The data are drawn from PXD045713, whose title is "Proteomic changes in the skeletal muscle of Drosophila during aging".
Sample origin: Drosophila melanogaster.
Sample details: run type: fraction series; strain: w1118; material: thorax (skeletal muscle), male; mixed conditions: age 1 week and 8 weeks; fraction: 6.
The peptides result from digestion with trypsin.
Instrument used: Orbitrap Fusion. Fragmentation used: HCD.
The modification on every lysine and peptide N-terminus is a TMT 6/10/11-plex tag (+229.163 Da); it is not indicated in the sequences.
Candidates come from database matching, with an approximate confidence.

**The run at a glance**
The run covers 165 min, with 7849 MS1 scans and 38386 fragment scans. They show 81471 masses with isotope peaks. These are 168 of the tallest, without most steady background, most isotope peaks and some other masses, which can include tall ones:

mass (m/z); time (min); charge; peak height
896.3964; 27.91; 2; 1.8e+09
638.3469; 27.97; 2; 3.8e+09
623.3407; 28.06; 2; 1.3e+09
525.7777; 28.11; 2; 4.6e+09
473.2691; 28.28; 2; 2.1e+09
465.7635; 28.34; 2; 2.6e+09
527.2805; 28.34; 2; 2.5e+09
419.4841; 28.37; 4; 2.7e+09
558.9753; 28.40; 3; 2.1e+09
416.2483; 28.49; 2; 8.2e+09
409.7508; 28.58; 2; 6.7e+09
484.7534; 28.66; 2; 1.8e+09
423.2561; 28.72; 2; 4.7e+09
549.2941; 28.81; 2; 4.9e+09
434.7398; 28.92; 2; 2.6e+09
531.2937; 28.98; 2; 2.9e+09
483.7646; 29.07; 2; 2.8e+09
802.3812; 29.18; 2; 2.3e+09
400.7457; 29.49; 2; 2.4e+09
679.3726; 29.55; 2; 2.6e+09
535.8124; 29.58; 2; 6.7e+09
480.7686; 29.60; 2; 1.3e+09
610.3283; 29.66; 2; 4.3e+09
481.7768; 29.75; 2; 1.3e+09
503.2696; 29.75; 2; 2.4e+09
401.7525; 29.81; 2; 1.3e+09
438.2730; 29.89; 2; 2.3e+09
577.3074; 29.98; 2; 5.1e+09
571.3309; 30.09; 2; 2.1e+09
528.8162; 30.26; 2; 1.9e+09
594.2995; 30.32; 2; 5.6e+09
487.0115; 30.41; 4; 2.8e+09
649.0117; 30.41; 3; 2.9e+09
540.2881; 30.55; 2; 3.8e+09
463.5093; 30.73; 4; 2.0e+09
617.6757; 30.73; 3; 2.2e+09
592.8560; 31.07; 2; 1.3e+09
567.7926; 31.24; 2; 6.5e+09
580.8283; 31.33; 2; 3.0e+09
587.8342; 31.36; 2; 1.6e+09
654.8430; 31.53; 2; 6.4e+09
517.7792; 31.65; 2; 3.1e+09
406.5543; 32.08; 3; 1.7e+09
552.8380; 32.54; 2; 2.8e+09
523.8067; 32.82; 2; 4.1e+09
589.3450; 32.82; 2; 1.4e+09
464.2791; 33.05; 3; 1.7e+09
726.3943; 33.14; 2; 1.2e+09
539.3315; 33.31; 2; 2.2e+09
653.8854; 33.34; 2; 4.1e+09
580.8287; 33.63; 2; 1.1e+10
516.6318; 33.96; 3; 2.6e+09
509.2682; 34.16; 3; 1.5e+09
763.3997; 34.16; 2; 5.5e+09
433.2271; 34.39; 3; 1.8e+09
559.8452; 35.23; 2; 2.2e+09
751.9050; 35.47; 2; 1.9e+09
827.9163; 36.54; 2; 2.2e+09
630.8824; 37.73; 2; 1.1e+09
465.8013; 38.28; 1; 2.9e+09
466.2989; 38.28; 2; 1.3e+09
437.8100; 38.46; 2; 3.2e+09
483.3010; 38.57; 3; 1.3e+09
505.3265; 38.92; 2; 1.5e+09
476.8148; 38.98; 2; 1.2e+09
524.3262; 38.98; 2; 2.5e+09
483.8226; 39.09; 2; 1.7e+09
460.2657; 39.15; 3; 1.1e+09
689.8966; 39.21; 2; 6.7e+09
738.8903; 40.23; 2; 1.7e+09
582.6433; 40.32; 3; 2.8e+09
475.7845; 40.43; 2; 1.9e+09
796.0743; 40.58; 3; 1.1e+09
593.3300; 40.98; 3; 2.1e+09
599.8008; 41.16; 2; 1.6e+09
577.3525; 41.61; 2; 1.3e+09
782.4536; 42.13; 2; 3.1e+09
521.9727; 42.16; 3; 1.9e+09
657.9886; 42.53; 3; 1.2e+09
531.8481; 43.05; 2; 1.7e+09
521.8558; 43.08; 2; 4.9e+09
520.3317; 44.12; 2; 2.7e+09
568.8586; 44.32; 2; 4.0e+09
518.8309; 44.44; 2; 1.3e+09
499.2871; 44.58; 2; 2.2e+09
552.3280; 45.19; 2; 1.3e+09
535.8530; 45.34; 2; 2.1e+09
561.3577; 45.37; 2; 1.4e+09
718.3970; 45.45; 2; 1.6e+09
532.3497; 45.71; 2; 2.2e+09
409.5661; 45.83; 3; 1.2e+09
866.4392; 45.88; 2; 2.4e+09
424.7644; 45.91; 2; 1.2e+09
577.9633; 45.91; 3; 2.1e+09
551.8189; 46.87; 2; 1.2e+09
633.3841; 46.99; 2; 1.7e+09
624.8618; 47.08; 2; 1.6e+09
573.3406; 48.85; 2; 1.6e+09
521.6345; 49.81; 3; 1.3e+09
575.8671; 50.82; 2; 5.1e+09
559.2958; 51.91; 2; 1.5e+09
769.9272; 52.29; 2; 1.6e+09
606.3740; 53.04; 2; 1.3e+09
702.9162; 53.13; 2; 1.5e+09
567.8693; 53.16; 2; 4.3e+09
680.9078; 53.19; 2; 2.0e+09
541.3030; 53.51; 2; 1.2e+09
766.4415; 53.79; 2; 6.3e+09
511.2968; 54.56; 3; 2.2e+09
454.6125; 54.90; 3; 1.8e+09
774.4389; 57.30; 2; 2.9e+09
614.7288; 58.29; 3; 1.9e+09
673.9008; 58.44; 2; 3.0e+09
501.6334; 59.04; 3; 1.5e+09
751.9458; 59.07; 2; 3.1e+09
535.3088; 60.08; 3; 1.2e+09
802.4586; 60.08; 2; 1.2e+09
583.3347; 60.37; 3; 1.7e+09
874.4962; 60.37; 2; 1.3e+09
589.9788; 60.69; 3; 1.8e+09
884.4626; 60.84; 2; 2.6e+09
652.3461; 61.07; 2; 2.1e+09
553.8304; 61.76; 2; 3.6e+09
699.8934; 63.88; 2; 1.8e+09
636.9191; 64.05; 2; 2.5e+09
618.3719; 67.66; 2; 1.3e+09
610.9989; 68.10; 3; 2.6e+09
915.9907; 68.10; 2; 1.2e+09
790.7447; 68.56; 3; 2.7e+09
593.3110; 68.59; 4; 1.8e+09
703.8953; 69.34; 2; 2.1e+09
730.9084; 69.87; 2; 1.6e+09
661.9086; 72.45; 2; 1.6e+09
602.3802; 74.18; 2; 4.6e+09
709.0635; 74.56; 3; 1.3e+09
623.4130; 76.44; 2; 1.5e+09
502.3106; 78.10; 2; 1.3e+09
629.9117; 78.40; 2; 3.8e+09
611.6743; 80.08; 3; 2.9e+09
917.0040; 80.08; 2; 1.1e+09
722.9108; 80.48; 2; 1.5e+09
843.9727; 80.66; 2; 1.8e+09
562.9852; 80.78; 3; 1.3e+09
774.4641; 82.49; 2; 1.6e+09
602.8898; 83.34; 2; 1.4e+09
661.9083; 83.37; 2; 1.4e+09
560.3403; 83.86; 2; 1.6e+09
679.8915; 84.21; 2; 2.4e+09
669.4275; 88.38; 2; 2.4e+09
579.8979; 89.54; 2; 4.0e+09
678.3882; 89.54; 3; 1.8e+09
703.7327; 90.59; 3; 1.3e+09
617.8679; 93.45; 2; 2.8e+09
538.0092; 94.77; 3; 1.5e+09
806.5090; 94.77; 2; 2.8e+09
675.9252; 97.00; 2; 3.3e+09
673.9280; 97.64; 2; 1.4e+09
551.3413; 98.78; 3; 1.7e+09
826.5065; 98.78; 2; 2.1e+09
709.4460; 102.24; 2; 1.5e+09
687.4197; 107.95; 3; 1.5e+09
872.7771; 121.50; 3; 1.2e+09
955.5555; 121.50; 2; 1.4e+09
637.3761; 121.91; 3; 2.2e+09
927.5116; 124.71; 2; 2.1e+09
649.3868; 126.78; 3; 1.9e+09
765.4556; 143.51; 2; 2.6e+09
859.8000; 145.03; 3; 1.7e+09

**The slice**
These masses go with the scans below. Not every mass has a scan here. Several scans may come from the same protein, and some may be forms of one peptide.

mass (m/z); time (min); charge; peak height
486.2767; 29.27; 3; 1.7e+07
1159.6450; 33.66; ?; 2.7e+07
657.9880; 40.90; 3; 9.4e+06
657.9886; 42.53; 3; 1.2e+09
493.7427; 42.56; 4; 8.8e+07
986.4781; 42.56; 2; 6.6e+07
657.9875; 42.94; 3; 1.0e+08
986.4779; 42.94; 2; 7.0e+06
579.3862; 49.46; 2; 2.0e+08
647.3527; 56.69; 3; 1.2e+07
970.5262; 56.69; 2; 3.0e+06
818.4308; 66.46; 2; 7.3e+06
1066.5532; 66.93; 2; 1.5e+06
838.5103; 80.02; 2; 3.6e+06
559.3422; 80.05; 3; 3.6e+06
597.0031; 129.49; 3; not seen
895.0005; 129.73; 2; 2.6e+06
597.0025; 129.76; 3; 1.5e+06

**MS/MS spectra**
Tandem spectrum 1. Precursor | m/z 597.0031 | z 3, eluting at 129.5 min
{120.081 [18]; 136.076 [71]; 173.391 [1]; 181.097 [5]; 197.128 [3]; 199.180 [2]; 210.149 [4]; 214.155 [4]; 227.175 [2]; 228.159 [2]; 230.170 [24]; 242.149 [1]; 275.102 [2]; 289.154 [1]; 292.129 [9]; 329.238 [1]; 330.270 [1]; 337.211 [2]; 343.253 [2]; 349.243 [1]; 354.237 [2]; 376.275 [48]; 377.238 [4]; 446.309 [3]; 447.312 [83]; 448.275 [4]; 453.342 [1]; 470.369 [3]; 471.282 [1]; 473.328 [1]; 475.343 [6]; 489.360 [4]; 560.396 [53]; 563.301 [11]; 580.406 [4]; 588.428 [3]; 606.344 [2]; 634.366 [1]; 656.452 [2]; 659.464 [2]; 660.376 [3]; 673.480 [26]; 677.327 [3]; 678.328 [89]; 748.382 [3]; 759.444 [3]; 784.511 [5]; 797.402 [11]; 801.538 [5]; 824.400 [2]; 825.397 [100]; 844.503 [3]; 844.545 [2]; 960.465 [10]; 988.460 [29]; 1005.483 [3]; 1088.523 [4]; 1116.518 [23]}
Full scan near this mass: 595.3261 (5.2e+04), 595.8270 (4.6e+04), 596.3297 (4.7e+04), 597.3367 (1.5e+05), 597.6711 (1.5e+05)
Top hit: FADDFYQLLAK
Match probability: 99%
What each peak is: 376.275 [y1], 447.312 [y2], 560.396 [y3], 673.480 [y4], 801.538 [y5], 377.238 [b1], 448.275 [b2], 563.301 [b3], 678.328 [b4], 825.397 [b5], 988.460 [b6], 1116.518 [b7], 656.452 [y4-NH3], 784.511 [y5-NH3], 349.243 [a1], 797.402 [a5], 960.465 [a6], 1088.523 [a7], 199.180 [int LL-CO], 214.155 [int QL-CO], 227.175 [int LL], 242.149 [int QL], 292.129 [int YQ], 120.081 [imm. F], 136.076 [imm. Y], 230.170 [intact tag]

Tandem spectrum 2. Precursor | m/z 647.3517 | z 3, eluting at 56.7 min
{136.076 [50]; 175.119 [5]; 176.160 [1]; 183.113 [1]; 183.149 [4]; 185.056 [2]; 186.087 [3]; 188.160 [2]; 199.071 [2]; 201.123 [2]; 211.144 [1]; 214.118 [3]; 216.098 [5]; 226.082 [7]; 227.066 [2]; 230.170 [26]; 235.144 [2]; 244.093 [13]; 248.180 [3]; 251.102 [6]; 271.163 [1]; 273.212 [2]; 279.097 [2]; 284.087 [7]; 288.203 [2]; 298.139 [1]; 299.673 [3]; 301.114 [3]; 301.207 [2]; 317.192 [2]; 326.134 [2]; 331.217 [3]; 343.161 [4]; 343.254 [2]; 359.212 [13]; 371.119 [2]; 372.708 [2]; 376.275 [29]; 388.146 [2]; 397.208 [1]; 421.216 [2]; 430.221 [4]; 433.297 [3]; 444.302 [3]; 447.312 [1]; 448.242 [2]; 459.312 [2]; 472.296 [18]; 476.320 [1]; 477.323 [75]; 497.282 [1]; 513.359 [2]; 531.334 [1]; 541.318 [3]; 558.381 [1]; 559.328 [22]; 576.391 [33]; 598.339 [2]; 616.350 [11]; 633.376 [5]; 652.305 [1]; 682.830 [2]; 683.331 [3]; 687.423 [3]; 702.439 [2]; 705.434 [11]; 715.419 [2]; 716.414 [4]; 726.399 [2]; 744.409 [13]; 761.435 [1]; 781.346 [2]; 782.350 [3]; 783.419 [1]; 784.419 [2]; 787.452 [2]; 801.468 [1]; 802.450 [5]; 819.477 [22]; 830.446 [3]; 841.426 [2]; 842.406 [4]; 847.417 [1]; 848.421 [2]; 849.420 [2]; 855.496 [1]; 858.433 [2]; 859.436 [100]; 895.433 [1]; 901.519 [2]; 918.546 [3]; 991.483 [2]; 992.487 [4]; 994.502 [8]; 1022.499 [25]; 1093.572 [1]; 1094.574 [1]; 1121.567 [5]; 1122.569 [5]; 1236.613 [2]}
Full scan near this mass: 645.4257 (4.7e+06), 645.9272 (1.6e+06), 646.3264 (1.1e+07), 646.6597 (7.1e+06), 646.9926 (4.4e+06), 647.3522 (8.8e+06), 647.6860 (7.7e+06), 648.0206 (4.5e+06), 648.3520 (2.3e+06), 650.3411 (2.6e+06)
Top hit: EISGQDYVNEVTK
Match probability: 99%
What each peak is: 376.275 [y1], 477.323 [y2], 576.391 [y3], 705.434 [y4], 819.477 [y5], 918.546 [y6], 359.212 [b1], 472.296 [b2], 559.328 [b3], 616.350 [b4], 744.409 [b5], 859.436 [b6], 1022.499 [b7], 1121.567 [b8], 459.312 [y2-H2O], 558.381 [y3-H2O], 687.423 [y4-H2O], 801.468 [y5-H2O], 802.450 [y5-NH3], 901.519 [y6-NH3], 598.339 [b4-H2O], 726.399 [b5-H2O], 841.426 [b6-H2O], 842.406 [b6-NH3], 331.217 [a1], 444.302 [a2], 531.334 [a3], 716.414 [a5], 994.502 [a7], 1093.572 [a8], 183.113 [int IS-H2O], 186.087 [int GQ], 201.123 [int IS], 214.118 [int VN], 216.098 [int QD-CO], 244.093 [int QD], 251.102 [int DY-CO], 279.097 [int DY], 301.114 [int GQD], 343.161 [int VNE], 388.146 [int SGQD], 136.076 [imm. Y], 230.170 [intact tag], 1094.574 [a8 isotope], 1122.569 [b8 isotope]
Looks chimeric with: AM[+15.9949]VQDGVPIEEAYNR (3+, m/z 646.33): 175.119 [y1], 448.242 [b2], 652.305 [y5], 781.346 [y6], 847.417 [b6], 991.483 [y8]

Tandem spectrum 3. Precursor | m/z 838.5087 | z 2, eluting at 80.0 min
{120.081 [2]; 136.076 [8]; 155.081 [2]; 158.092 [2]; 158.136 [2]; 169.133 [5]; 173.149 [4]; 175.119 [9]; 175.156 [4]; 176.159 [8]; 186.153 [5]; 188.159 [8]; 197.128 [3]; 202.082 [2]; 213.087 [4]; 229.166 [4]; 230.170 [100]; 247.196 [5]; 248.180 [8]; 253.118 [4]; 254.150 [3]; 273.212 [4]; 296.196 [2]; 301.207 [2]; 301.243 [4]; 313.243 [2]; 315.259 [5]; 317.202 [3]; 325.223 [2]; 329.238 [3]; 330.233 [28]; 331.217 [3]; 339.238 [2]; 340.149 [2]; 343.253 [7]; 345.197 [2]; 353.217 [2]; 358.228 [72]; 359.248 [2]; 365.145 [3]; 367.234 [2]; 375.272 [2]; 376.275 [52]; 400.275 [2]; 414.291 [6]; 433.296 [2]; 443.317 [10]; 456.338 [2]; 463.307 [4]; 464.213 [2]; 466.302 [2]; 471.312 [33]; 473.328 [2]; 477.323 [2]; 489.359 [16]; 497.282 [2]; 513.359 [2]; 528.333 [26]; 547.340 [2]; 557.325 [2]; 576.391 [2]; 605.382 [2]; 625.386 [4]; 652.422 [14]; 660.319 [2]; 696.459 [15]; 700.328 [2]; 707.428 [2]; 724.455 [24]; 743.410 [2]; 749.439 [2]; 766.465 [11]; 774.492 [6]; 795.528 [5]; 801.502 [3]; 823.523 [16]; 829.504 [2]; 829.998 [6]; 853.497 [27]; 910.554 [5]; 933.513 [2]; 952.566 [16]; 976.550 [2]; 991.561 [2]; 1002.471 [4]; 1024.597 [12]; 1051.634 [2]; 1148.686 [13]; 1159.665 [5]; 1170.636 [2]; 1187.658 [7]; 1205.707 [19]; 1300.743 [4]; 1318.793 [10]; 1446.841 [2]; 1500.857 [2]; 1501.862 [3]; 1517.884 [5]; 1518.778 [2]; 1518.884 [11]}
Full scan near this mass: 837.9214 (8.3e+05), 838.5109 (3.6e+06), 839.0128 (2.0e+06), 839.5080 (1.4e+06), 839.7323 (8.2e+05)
Top hit: QLGPVVSNYIK
Match probability: 99%
What each peak is: 376.275 [y1], 489.359 [y2], 652.422 [y3], 766.465 [y4], 853.497 [y5], 952.566 [y6], 1051.634 [y7], 1148.686 [y8], 1205.707 [y9], 1318.793 [y10], 358.228 [b1], 471.312 [b2], 528.333 [b3], 625.386 [b4], 724.455 [b5], 823.523 [b6], 910.554 [b7], 1024.597 [b8], 1187.658 [b9], 1300.743 [b10], 359.248 [y1-NH3], 749.439 [y4-NH3], 707.428 [b5-NH3], 1170.636 [b9-NH3], 330.233 [a1], 443.317 [a2], 696.459 [a5], 795.528 [a6], 1159.665 [a9], 829.504 [prec-H2O++], 829.998 [prec-NH3++], 155.081 [int GP], 169.133 [int PV-CO], 197.128 [int PV], 202.082 [int SN], 254.150 [int GPV], 296.196 [int PVV], 353.217 [int GPVV], 365.145 [int SNY], 367.234 [int LGPV], 464.213 [int VSNY], 136.076 [imm. Y], 230.170 [intact tag]

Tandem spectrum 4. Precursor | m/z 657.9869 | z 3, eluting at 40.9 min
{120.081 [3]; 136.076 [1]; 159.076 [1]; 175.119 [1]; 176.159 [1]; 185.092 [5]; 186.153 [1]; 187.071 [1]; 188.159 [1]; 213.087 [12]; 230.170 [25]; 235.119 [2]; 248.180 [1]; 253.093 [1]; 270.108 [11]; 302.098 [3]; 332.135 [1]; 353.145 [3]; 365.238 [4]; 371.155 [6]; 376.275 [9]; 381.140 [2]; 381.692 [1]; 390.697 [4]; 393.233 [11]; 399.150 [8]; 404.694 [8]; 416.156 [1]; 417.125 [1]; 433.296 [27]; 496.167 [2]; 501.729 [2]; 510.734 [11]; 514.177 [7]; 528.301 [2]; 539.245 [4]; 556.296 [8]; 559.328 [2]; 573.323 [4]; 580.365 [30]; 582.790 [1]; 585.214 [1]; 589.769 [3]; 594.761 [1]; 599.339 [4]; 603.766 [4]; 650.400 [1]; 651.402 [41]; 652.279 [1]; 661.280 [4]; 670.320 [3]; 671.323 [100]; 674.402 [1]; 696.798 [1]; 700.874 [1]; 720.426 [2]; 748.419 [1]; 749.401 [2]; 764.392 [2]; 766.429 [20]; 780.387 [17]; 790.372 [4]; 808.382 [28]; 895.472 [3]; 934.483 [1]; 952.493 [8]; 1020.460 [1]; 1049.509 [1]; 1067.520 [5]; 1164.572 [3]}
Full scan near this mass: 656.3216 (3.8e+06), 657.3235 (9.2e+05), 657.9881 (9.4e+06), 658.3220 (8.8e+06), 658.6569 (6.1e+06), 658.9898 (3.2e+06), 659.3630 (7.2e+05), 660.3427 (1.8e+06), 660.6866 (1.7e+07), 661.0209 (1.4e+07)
Top hit: YYDHPDGEDAFGK
Match probability: 99%
What each peak is: 376.275 [y1], 433.296 [y2], 580.365 [y3], 651.402 [y4], 766.429 [y5], 895.472 [y6], 952.493 [y7], 1067.520 [y8], 1164.572 [y9], 582.790 [y9++], 790.372 [y12++], 393.233 [b1], 556.296 [b2], 671.323 [b3], 808.382 [b4], 404.694 [b4++], 1020.460 [b6], 510.734 [b6++], 539.245 [b7++], 603.766 [b8++], 661.280 [b9++], 696.798 [b10++], 748.419 [y5-H2O], 749.401 [y5-NH3], 934.483 [y7-H2O], 1049.509 [y8-H2O], 501.729 [b6-H2O++], 594.761 [b8-H2O++], 652.279 [b9-H2O++], 365.238 [a1], 528.301 [a2], 780.387 [a4], 159.076 [int GE-CO], 185.092 [int PD-CO], 187.071 [int GE], 213.087 [int PD], 235.119 [int HP], 253.093 [int DH], 270.108 [int PDG], 302.098 [int DGE], 399.150 [int PDGE], 416.156 [int YDH], 417.125 [int DGED], 514.177 [int PDGED], 585.214 [int PDGEDA], 120.081 [imm. F], 136.076 [imm. Y], 230.170 [intact tag]

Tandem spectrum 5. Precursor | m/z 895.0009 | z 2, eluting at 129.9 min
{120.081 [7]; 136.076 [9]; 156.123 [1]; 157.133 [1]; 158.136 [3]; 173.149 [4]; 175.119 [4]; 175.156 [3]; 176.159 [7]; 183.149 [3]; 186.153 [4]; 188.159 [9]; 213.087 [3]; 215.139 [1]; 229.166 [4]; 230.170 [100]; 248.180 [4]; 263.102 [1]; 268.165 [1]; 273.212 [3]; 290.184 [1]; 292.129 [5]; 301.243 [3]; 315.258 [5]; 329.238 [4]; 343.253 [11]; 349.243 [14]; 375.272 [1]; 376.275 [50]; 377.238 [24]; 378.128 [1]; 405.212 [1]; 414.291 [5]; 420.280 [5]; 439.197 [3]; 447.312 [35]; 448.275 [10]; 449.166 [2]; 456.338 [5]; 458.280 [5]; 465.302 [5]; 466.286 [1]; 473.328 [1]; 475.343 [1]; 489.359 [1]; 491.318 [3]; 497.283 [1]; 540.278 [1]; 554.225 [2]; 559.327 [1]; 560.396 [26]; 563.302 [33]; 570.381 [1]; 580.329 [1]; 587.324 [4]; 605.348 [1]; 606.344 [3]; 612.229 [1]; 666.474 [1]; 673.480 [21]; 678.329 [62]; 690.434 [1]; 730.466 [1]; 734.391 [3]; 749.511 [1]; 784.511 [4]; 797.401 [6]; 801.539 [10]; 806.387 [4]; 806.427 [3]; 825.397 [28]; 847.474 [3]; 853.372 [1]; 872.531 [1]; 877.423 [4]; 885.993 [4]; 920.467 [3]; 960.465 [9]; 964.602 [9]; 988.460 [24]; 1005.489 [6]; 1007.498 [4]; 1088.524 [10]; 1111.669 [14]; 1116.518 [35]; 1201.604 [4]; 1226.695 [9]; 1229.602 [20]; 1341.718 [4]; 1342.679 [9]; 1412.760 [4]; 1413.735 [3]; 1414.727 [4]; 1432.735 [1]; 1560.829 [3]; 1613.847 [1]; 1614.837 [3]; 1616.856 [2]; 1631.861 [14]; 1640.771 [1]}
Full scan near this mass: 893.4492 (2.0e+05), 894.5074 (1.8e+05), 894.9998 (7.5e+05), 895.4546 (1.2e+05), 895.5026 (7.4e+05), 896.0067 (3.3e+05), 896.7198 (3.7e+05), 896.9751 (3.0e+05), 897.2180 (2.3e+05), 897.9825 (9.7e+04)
Same neutral mass as scan 1, in a different charge state and at about the same time. The peaks in common include that scan's b5, b6, b7, y1, y2, y3, y4 and y5.
Top hit: FADDFYQLLAK
Match probability: 99%
What each peak is: 376.275 [y1], 447.312 [y2], 560.396 [y3], 673.480 [y4], 801.539 [y5], 964.602 [y6], 1111.669 [y7], 1226.695 [y8], 1341.718 [y9], 1412.760 [y10], 377.238 [b1], 448.275 [b2], 563.302 [b3], 678.329 [b4], 825.397 [b5], 988.460 [b6], 1116.518 [b7], 1229.602 [b8], 1342.679 [b9], 1413.735 [b10], 784.511 [y5-NH3], 349.243 [a1], 420.280 [a2], 797.401 [a5], 960.465 [a6], 1088.524 [a7], 1201.604 [a8], 885.993 [prec-H2O++], 263.102 [int DF], 292.129 [int YQ], 378.128 [int DDF], 405.212 [int YQL], 439.197 [int FYQ], 449.166 [int ADDF], 554.225 [int DFYQ], 120.081 [imm. F], 136.076 [imm. Y], 230.170 [intact tag], 1414.727 [b10 isotope]

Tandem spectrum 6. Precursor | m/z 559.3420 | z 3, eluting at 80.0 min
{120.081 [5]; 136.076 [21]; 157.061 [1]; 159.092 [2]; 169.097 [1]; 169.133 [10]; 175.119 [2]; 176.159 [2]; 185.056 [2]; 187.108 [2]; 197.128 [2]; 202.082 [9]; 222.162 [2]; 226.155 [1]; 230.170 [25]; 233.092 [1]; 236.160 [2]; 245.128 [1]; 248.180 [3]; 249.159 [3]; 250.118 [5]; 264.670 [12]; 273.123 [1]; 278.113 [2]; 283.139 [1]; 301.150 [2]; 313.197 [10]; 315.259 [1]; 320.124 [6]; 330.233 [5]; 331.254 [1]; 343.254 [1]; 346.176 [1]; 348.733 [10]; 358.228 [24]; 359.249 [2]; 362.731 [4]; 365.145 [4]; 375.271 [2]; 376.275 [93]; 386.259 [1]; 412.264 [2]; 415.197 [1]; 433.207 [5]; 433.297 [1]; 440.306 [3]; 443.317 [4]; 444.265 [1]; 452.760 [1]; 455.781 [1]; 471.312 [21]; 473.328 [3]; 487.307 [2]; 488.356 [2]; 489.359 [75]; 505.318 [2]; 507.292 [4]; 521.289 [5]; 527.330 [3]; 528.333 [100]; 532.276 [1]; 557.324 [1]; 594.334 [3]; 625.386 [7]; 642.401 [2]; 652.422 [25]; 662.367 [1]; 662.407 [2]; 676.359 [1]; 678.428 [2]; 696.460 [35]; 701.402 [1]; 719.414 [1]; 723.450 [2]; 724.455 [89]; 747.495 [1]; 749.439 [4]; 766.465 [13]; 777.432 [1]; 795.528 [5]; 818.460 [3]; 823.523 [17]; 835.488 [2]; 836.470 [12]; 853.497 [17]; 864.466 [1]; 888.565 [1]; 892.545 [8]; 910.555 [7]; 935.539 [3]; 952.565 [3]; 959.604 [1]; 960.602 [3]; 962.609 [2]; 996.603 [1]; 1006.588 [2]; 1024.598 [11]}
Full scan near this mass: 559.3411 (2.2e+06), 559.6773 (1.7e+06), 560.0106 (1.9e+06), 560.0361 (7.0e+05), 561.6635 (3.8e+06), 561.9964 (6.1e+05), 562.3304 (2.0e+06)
Same neutral mass as scan 3, in a different charge state and at about the same time. Recurring here: that scan's b7, b8, y1, y2, y3, y4, y5 and y6.
Top hit: QLGPVVSNYIK
Match probability: 99%
What each peak is: 376.275 [y1], 489.359 [y2], 652.422 [y3], 766.465 [y4], 853.497 [y5], 952.565 [y6], 358.228 [b1], 471.312 [b2], 528.333 [b3], 625.386 [b4], 724.455 [b5], 823.523 [b6], 910.555 [b7], 1024.598 [b8], 359.249 [y1-NH3], 749.439 [y4-NH3], 835.488 [y5-H2O], 836.470 [y5-NH3], 935.539 [y6-NH3], 892.545 [b7-H2O], 1006.588 [b8-H2O], 330.233 [a1], 443.317 [a2], 696.460 [a5], 795.528 [a6], 996.603 [a8], 169.097 [int VS-H2O], 169.133 [int PV-CO], 187.108 [int VS], 197.128 [int PV], 202.082 [int SN], 250.118 [int NY-CO], 278.113 [int NY], 283.139 [int VSN-H2O], 301.150 [int VSN], 365.145 [int SNY], 136.076 [imm. Y], 230.170 [intact tag]

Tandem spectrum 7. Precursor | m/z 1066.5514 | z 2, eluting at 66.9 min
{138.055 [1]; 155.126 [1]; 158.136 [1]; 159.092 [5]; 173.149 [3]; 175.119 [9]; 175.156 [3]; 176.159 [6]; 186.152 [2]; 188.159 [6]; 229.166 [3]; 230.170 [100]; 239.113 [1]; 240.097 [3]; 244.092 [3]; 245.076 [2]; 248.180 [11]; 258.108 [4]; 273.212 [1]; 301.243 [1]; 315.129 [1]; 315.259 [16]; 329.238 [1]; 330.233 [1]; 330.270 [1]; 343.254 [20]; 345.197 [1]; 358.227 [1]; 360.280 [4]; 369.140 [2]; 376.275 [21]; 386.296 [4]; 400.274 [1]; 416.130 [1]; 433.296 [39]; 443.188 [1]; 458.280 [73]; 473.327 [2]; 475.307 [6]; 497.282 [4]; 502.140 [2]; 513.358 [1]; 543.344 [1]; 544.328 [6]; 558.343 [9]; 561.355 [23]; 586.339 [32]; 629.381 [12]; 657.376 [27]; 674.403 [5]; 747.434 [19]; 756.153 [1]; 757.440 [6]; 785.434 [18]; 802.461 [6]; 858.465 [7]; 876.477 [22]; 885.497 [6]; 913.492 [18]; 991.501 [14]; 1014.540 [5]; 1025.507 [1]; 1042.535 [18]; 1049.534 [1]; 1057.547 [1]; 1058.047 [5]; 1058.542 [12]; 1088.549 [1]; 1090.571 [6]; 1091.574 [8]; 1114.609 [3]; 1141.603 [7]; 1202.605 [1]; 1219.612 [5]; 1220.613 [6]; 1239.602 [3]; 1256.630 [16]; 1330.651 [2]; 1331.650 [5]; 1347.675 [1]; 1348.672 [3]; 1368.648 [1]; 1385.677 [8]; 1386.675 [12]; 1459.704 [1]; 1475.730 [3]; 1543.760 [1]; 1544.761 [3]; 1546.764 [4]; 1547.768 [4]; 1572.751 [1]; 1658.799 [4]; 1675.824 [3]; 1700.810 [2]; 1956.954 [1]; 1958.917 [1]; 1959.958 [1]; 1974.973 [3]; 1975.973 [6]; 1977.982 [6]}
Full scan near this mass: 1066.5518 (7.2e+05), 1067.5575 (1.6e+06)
Top hit: LDQAQQEVDEWQGK
Match probability: 99%
What each peak is: 376.275 [y1], 433.296 [y2], 561.355 [y3], 747.434 [y4], 876.477 [y5], 991.501 [y6], 1090.571 [y7], 1219.612 [y8], 1347.675 [y9], 1475.730 [y10], 1546.764 [y11], 343.254 [b1], 458.280 [b2], 586.339 [b3], 657.376 [b4], 785.434 [b5], 913.492 [b6], 1042.535 [b7], 1141.603 [b8], 1256.630 [b9], 1385.677 [b10], 543.344 [y3-H2O], 544.328 [y3-NH3], 858.465 [y5-H2O], 1330.651 [y9-NH3], 1025.507 [b7-NH3], 1239.602 [b9-NH3], 1368.648 [b10-NH3], 315.259 [a1], 558.343 [a3], 629.381 [a4], 757.440 [a5], 885.497 [a6], 1014.540 [a7], 1057.547 [prec-H2O++], 1058.047 [prec-NH3++], 240.097 [int QE-H2O], 244.092 [int DQ], 245.076 [int DE], 258.108 [int QE], 315.129 [int DQA], 443.188 [int DQAQ], 159.092 [imm. W], 230.170 [intact tag], 1091.574 [y7 isotope], 1220.613 [y8 isotope], 1386.675 [b10 isotope], 1547.768 [y11 isotope]

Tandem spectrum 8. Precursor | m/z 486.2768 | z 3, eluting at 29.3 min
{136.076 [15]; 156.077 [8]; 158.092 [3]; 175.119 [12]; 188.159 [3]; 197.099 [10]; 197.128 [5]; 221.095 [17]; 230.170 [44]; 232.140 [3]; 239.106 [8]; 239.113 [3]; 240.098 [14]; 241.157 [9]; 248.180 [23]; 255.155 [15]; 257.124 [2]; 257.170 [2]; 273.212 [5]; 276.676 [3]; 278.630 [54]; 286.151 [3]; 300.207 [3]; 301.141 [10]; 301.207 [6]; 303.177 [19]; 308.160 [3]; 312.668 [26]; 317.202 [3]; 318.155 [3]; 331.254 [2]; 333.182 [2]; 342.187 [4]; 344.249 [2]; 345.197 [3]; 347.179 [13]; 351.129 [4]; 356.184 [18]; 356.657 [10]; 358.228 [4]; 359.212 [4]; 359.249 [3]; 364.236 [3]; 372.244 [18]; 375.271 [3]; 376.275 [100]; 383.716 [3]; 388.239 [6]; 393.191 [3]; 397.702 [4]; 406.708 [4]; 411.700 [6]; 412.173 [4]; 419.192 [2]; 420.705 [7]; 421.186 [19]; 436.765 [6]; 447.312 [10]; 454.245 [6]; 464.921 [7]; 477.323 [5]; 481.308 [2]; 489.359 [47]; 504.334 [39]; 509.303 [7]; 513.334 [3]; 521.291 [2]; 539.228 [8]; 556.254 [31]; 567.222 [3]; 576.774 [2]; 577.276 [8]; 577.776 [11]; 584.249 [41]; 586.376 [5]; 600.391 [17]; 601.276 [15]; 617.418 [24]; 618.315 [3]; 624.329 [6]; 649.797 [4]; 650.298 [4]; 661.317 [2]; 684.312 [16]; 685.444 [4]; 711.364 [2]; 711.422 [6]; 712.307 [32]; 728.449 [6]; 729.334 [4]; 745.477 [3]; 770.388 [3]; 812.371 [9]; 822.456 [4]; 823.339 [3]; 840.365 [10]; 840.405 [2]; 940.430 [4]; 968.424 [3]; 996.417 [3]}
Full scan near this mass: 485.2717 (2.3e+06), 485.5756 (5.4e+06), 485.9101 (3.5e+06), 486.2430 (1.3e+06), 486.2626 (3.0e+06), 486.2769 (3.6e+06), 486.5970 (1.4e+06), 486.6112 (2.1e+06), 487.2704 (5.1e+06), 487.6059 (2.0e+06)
Top hit: AAHDSELGAK
Match probability: 99%
What each peak is: 376.275 [y1], 447.312 [y2], 504.334 [y3], 617.418 [y4], 301.207 [b1], 372.244 [b2], 509.303 [b3], 255.155 [b3++], 624.329 [b4], 312.668 [b4++], 711.364 [b5], 356.184 [b5++], 840.405 [b6], 420.705 [b6++], 359.249 [y1-NH3], 600.391 [y4-NH3], 728.449 [y5-H2O], 347.179 [b5-H2O++], 411.700 [b6-H2O++], 273.212 [a1], 344.249 [a2], 481.308 [a3], 230.170 [intact tag]

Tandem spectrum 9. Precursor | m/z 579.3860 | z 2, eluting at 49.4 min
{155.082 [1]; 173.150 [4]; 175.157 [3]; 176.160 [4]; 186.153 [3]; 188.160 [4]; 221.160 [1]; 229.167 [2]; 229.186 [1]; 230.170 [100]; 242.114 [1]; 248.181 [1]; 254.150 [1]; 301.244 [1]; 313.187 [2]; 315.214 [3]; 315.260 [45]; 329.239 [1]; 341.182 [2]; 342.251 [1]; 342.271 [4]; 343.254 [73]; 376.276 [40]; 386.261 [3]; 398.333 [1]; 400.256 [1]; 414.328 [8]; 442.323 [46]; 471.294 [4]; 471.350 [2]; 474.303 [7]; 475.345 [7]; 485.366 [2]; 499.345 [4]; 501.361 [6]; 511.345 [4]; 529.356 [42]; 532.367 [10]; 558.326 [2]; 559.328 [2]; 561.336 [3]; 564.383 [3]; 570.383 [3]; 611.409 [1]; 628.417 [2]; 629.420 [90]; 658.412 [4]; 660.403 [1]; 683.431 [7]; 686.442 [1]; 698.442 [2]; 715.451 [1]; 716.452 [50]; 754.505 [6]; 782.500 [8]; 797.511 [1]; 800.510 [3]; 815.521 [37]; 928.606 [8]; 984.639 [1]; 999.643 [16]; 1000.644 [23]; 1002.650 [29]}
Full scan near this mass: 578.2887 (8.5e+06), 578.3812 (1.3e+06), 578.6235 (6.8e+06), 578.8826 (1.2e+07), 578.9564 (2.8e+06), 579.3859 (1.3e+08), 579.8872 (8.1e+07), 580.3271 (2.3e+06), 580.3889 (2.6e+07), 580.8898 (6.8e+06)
Top hit: IVSPGVK
Match probability: 99%
What each peak is: 376.276 [y1], 475.345 [y2], 532.367 [y3], 629.420 [y4], 315.214 [y4++], 716.452 [y5], 815.521 [y6], 343.254 [b1], 442.323 [b2], 529.356 [b3], 683.431 [b5], 782.500 [b6], 611.409 [y4-H2O], 698.442 [y5-H2O], 797.511 [y6-H2O], 511.345 [b3-H2O], 315.260 [a1], 414.328 [a2], 501.361 [a3], 754.505 [a6], 570.383 [prec-H2O++], 155.082 [int PG], 242.114 [int SPG], 254.150 [int PGV], 341.182 [int VSPG], 230.170 [intact tag]

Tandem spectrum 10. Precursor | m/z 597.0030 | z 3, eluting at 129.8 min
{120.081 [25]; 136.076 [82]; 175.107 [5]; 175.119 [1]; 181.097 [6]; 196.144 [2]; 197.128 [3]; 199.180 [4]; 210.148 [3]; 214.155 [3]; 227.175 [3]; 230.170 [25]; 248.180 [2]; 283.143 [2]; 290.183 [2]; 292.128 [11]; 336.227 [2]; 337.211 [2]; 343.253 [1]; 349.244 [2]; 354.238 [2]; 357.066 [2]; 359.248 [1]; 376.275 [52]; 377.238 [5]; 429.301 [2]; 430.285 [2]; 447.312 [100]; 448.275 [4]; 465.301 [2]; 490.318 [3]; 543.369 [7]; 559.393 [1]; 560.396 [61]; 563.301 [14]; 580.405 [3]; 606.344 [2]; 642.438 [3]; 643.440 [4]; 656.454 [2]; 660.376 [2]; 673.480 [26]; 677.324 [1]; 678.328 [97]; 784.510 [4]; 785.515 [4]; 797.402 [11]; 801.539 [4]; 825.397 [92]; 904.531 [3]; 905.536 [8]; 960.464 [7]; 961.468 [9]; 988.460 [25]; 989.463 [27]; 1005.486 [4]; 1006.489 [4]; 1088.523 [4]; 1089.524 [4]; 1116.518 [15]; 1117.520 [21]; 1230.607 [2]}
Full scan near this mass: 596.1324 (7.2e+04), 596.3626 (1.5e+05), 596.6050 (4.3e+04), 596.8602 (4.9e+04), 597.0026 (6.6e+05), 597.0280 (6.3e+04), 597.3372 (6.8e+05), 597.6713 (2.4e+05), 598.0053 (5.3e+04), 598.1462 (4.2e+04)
The same neutral mass as scan 5, at another charge and at about the same time. Shared peaks include that scan's b5, b6, b7, y1, y2, y3, y4 and y5.
Top hit: FADDFYQLLAK
Match probability: 99%
What each peak is: 376.275 [y1], 447.312 [y2], 560.396 [y3], 673.480 [y4], 801.539 [y5], 377.238 [b1], 448.275 [b2], 563.301 [b3], 678.328 [b4], 825.397 [b5], 988.460 [b6], 1116.518 [b7], 359.248 [y1-NH3], 429.301 [y2-H2O], 430.285 [y2-NH3], 543.369 [y3-NH3], 656.454 [y4-NH3], 784.510 [y5-NH3], 349.244 [a1], 797.402 [a5], 960.464 [a6], 1088.523 [a7], 199.180 [int LL-CO], 227.175 [int LL], 292.128 [int YQ], 120.081 [imm. F], 136.076 [imm. Y], 230.170 [intact tag], 785.515 [y5-NH3 isotope], 989.463 [b6 isotope], 1089.524 [a7 isotope]

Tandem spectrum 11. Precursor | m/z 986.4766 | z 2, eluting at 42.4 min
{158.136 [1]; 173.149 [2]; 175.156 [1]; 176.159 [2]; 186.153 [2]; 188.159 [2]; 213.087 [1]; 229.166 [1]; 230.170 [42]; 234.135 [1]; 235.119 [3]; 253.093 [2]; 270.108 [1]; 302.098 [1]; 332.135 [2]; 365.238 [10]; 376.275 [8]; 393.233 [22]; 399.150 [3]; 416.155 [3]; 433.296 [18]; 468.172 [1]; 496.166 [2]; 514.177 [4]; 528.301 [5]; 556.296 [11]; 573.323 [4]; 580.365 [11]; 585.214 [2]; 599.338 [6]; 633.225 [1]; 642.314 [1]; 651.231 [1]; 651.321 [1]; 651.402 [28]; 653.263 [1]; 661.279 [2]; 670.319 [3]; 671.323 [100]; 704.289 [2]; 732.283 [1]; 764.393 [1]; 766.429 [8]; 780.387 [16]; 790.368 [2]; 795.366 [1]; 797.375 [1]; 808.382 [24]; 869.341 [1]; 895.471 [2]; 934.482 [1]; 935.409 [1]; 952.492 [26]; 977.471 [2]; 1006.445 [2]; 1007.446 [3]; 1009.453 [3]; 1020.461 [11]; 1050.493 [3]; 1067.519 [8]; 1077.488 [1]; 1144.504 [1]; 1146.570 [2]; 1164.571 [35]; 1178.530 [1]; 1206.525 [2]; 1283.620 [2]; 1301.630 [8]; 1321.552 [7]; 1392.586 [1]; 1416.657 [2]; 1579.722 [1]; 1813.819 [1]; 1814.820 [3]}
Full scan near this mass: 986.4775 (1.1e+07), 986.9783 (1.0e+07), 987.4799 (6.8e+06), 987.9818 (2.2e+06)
The same neutral mass as scan 4, in a different charge state, but 2 min later. Shared peaks include that scan's y3, y4, y5, y6, y7, y8, y9 and y12++.
Top hit: YYDHPDGEDAFGK
Match probability: 99%
What each peak is: 376.275 [y1], 433.296 [y2], 580.365 [y3], 651.402 [y4], 766.429 [y5], 895.471 [y6], 952.492 [y7], 1067.519 [y8], 1164.571 [y9], 1301.630 [y10], 651.321 [y10++], 1416.657 [y11], 1579.722 [y12], 790.368 [y12++], 393.233 [b1], 556.296 [b2], 671.323 [b3], 808.382 [b4], 1020.461 [b6], 1077.488 [b7], 1206.525 [b8], 1321.552 [b9], 661.279 [b9++], 1392.586 [b10], 934.482 [y7-H2O], 1050.493 [y8-NH3], 1146.570 [y9-H2O], 1283.620 [y10-H2O], 642.314 [y10-H2O++], 365.238 [a1], 528.301 [a2], 780.387 [a4], 1178.530 [a8], 977.471 [prec-H2O++], 213.087 [int PD], 235.119 [int HP], 253.093 [int DH], 270.108 [int PDG], 302.098 [int DGE], 399.150 [int PDGE], 416.155 [int YDH], 514.177 [int PDGED], 585.214 [int PDGEDA], 230.170 [intact tag]

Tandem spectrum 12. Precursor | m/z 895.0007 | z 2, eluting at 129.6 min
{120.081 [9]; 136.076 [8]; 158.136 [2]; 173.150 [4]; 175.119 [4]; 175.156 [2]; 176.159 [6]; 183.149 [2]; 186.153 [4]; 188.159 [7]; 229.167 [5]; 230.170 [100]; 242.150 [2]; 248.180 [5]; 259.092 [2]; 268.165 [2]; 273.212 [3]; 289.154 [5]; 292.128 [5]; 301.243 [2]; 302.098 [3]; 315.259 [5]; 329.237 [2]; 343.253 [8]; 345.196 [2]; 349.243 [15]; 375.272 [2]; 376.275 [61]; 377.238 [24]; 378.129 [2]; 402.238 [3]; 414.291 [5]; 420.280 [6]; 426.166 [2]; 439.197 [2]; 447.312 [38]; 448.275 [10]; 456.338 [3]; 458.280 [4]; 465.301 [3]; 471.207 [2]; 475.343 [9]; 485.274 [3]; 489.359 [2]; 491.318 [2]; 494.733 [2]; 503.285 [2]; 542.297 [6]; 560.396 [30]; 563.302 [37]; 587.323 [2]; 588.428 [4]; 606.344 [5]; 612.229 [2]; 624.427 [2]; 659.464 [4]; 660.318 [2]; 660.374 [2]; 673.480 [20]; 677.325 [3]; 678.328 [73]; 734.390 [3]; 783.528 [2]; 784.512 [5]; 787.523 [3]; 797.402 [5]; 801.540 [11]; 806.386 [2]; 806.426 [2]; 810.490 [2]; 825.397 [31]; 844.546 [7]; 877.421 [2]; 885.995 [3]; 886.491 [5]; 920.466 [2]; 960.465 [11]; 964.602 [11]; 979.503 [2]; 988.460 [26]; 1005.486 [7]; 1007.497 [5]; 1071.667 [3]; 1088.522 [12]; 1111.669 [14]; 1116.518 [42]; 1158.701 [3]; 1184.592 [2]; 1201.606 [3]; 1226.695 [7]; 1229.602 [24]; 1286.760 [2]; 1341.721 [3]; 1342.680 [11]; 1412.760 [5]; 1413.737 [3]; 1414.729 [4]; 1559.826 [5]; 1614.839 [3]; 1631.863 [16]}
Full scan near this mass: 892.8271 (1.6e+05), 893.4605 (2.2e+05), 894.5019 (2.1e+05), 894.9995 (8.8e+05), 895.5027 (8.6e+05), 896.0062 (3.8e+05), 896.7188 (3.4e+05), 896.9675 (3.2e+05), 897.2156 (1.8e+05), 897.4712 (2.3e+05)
The same neutral mass as scan 10, in a different charge state and at about the same time. Shared peaks include scan 10's b5, b6, b7, y1, y2, y3, y4 and y5.
Top hit: FADDFYQLLAK
Match probability: 99%
What each peak is: 376.275 [y1], 447.312 [y2], 560.396 [y3], 673.480 [y4], 801.540 [y5], 964.602 [y6], 1111.669 [y7], 1226.695 [y8], 1341.721 [y9], 1412.760 [y10], 377.238 [b1], 448.275 [b2], 563.302 [b3], 678.328 [b4], 825.397 [b5], 988.460 [b6], 1116.518 [b7], 1229.602 [b8], 1342.680 [b9], 784.512 [y5-NH3], 660.318 [b4-H2O], 349.243 [a1], 420.280 [a2], 797.402 [a5], 960.465 [a6], 1088.522 [a7], 1201.606 [a8], 885.995 [prec-H2O++], 886.491 [prec-NH3++], 242.150 [int QL], 292.128 [int YQ], 302.098 [int ADD], 378.129 [int DDF], 426.166 [int DFY], 439.197 [int FYQ], 120.081 [imm. F], 136.076 [imm. Y], 230.170 [intact tag]

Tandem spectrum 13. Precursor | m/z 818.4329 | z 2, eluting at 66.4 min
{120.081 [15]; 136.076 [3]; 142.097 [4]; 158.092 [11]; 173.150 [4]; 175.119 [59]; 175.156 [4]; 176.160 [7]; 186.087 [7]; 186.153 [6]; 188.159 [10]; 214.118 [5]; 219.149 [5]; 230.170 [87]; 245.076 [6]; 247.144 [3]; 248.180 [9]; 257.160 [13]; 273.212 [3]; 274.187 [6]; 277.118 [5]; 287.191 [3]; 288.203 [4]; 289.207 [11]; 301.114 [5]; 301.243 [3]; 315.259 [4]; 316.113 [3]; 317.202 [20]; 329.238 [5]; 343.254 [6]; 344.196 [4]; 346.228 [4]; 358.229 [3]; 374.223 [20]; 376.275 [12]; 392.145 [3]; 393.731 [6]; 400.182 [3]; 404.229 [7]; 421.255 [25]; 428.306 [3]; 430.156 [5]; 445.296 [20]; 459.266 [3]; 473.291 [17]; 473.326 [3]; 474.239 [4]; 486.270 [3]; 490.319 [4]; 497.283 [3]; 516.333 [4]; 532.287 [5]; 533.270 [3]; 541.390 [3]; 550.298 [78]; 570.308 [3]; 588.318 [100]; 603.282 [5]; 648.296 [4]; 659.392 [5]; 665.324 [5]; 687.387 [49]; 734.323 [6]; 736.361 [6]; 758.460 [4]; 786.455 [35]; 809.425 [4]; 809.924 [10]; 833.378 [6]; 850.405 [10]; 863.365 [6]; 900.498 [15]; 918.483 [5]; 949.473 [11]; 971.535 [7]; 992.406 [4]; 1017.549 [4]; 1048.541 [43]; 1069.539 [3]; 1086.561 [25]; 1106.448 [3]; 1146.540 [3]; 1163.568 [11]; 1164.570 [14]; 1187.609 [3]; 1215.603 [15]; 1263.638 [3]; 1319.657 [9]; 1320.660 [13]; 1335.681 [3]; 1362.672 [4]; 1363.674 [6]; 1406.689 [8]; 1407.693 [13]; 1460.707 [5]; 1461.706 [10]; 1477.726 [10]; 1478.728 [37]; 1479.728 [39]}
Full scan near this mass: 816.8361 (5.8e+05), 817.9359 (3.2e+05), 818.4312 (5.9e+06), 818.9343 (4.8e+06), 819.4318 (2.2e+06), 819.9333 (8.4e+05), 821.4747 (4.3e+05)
Top hit: SGVDVVNADEFVR
Match probability: 99%
What each peak is: 175.119 [y1], 274.187 [y2], 421.255 [y3], 550.298 [y4], 665.324 [y5], 736.361 [y6], 850.405 [y7], 949.473 [y8], 1048.541 [y9], 1163.568 [y10], 1319.657 [y12], 317.202 [b1], 374.223 [b2], 473.291 [b3], 588.318 [b4], 687.387 [b5], 786.455 [b6], 900.498 [b7], 971.535 [b8], 1086.561 [b9], 1215.603 [b10], 1362.672 [b11], 158.092 [y1-NH3], 257.160 [y2-NH3], 404.229 [y3-NH3], 532.287 [y4-H2O], 533.270 [y4-NH3], 648.296 [y5-NH3], 833.378 [y7-NH3], 1146.540 [y10-NH3], 570.308 [b4-H2O], 1069.539 [b9-NH3], 289.207 [a1], 346.228 [a2], 445.296 [a3], 659.392 [a5], 758.460 [a6], 1187.609 [a10], 809.425 [prec-H2O++], 186.087 [int NA], 214.118 [int VN], 219.149 [int FV-CO], 245.076 [int DE], 247.144 [int FV], 277.118 [int EF], 301.114 [int NAD], 316.113 [int ADE], 392.145 [int DEF], 400.182 [int VNAD], 430.156 [int NADE], 120.081 [imm. F], 230.170 [intact tag], 1164.570 [y10 isotope], 1320.660 [y12 isotope], 1363.674 [b11 isotope]

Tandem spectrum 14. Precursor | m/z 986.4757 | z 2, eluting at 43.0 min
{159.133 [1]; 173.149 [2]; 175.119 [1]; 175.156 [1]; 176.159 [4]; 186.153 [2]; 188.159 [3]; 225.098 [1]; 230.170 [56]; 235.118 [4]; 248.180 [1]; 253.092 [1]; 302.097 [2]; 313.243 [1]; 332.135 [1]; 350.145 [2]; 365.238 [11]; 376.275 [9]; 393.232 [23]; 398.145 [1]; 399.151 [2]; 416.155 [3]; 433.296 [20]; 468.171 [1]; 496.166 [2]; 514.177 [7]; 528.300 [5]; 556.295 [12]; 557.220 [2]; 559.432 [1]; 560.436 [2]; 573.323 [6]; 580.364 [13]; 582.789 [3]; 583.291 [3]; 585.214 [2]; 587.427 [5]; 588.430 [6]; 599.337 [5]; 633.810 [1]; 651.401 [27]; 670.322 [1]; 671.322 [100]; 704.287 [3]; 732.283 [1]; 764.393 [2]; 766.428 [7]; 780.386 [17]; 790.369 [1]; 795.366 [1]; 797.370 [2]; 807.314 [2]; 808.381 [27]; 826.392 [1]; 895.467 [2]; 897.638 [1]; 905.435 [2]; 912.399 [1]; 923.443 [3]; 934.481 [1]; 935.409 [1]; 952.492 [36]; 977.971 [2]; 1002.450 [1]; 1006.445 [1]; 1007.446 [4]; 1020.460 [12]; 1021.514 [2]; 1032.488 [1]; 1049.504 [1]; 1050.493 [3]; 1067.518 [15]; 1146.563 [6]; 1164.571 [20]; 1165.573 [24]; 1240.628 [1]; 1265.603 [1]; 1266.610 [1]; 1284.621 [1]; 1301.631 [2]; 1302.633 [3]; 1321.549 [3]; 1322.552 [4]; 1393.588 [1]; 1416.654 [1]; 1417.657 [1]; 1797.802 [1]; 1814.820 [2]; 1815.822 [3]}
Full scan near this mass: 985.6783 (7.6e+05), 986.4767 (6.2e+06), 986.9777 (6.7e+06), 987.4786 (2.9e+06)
Same precursor as scan 11. Shared peaks include that scan's y5, y6, y7, y8, y9, y10, y11 and y12++.
Top hit: YYDHPDGEDAFGK
Match probability: 99%
What each peak is: 376.275 [y1], 433.296 [y2], 580.364 [y3], 651.401 [y4], 766.428 [y5], 895.467 [y6], 952.492 [y7], 1067.518 [y8], 1164.571 [y9], 582.789 [y9++], 1301.631 [y10], 1416.654 [y11], 790.369 [y12++], 393.232 [b1], 556.295 [b2], 671.322 [b3], 808.381 [b4], 905.435 [b5], 1020.460 [b6], 1321.549 [b9], 934.481 [y7-H2O], 1049.504 [y8-H2O], 1050.493 [y8-NH3], 1146.563 [y9-H2O], 1002.450 [b6-H2O], 365.238 [a1], 528.300 [a2], 780.386 [a4], 977.971 [prec-NH3++], 225.098 [int DH-CO], 235.118 [int HP], 253.092 [int DH], 302.097 [int DGE], 350.145 [int DHP], 399.151 [int PDGE], 416.155 [int YDH], 514.177 [int PDGED], 585.214 [int PDGEDA], 230.170 [intact tag], 583.291 [y9++ isotope], 1165.573 [y9 isotope], 1322.552 [b9 isotope], 1417.657 [y11 isotope]

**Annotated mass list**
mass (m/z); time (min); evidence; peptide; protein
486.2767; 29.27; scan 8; AAHDSELGAK; Spn2-RA
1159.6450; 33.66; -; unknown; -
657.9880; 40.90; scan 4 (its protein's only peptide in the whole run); YYDHPDGEDAFGK; ND-B14.7 (rests on one peptide)
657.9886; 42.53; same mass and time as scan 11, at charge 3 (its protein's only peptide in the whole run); YYDHPDGEDAFGK; ND-B14.7 (rests on one peptide)
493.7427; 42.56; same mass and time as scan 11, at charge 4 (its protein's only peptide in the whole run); YYDHPDGEDAFGK; ND-B14.7 (rests on one peptide)
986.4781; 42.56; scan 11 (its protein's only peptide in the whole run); YYDHPDGEDAFGK; ND-B14.7 (rests on one peptide)
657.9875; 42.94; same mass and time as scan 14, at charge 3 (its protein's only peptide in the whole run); YYDHPDGEDAFGK; ND-B14.7 (rests on one peptide)
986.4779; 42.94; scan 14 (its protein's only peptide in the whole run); YYDHPDGEDAFGK; ND-B14.7 (rests on one peptide)
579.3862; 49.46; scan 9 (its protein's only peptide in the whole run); IVSPGVK; TotA (rests on one peptide)
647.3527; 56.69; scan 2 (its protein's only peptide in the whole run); EISGQDYVNEVTK; PhLP2 (rests on one peptide)
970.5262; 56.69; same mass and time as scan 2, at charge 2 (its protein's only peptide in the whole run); EISGQDYVNEVTK; PhLP2 (rests on one peptide)
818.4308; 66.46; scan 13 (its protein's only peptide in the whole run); SGVDVVNADEFVR; CG43427 (rests on one peptide)
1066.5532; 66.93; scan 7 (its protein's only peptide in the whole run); LDQAQQEVDEWQGK; Snx1 (rests on one peptide)
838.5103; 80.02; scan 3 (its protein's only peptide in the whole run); QLGPVVSNYIK; EG:86E4.1 (rests on one peptide)
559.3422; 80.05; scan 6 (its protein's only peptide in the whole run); QLGPVVSNYIK; EG:86E4.1 (rests on one peptide)
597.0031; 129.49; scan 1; FADDFYQLLAK; Spn2-RA
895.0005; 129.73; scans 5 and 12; FADDFYQLLAK; Spn2-RA
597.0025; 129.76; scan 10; FADDFYQLLAK; Spn2-RA

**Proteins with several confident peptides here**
- Scans 1, 5, 8, 10 and 12: 2 peptides of IP21982p (Spn2-RA, C5WLL8). These scans cover residues 18-28 and 212-221 of its 376 residues.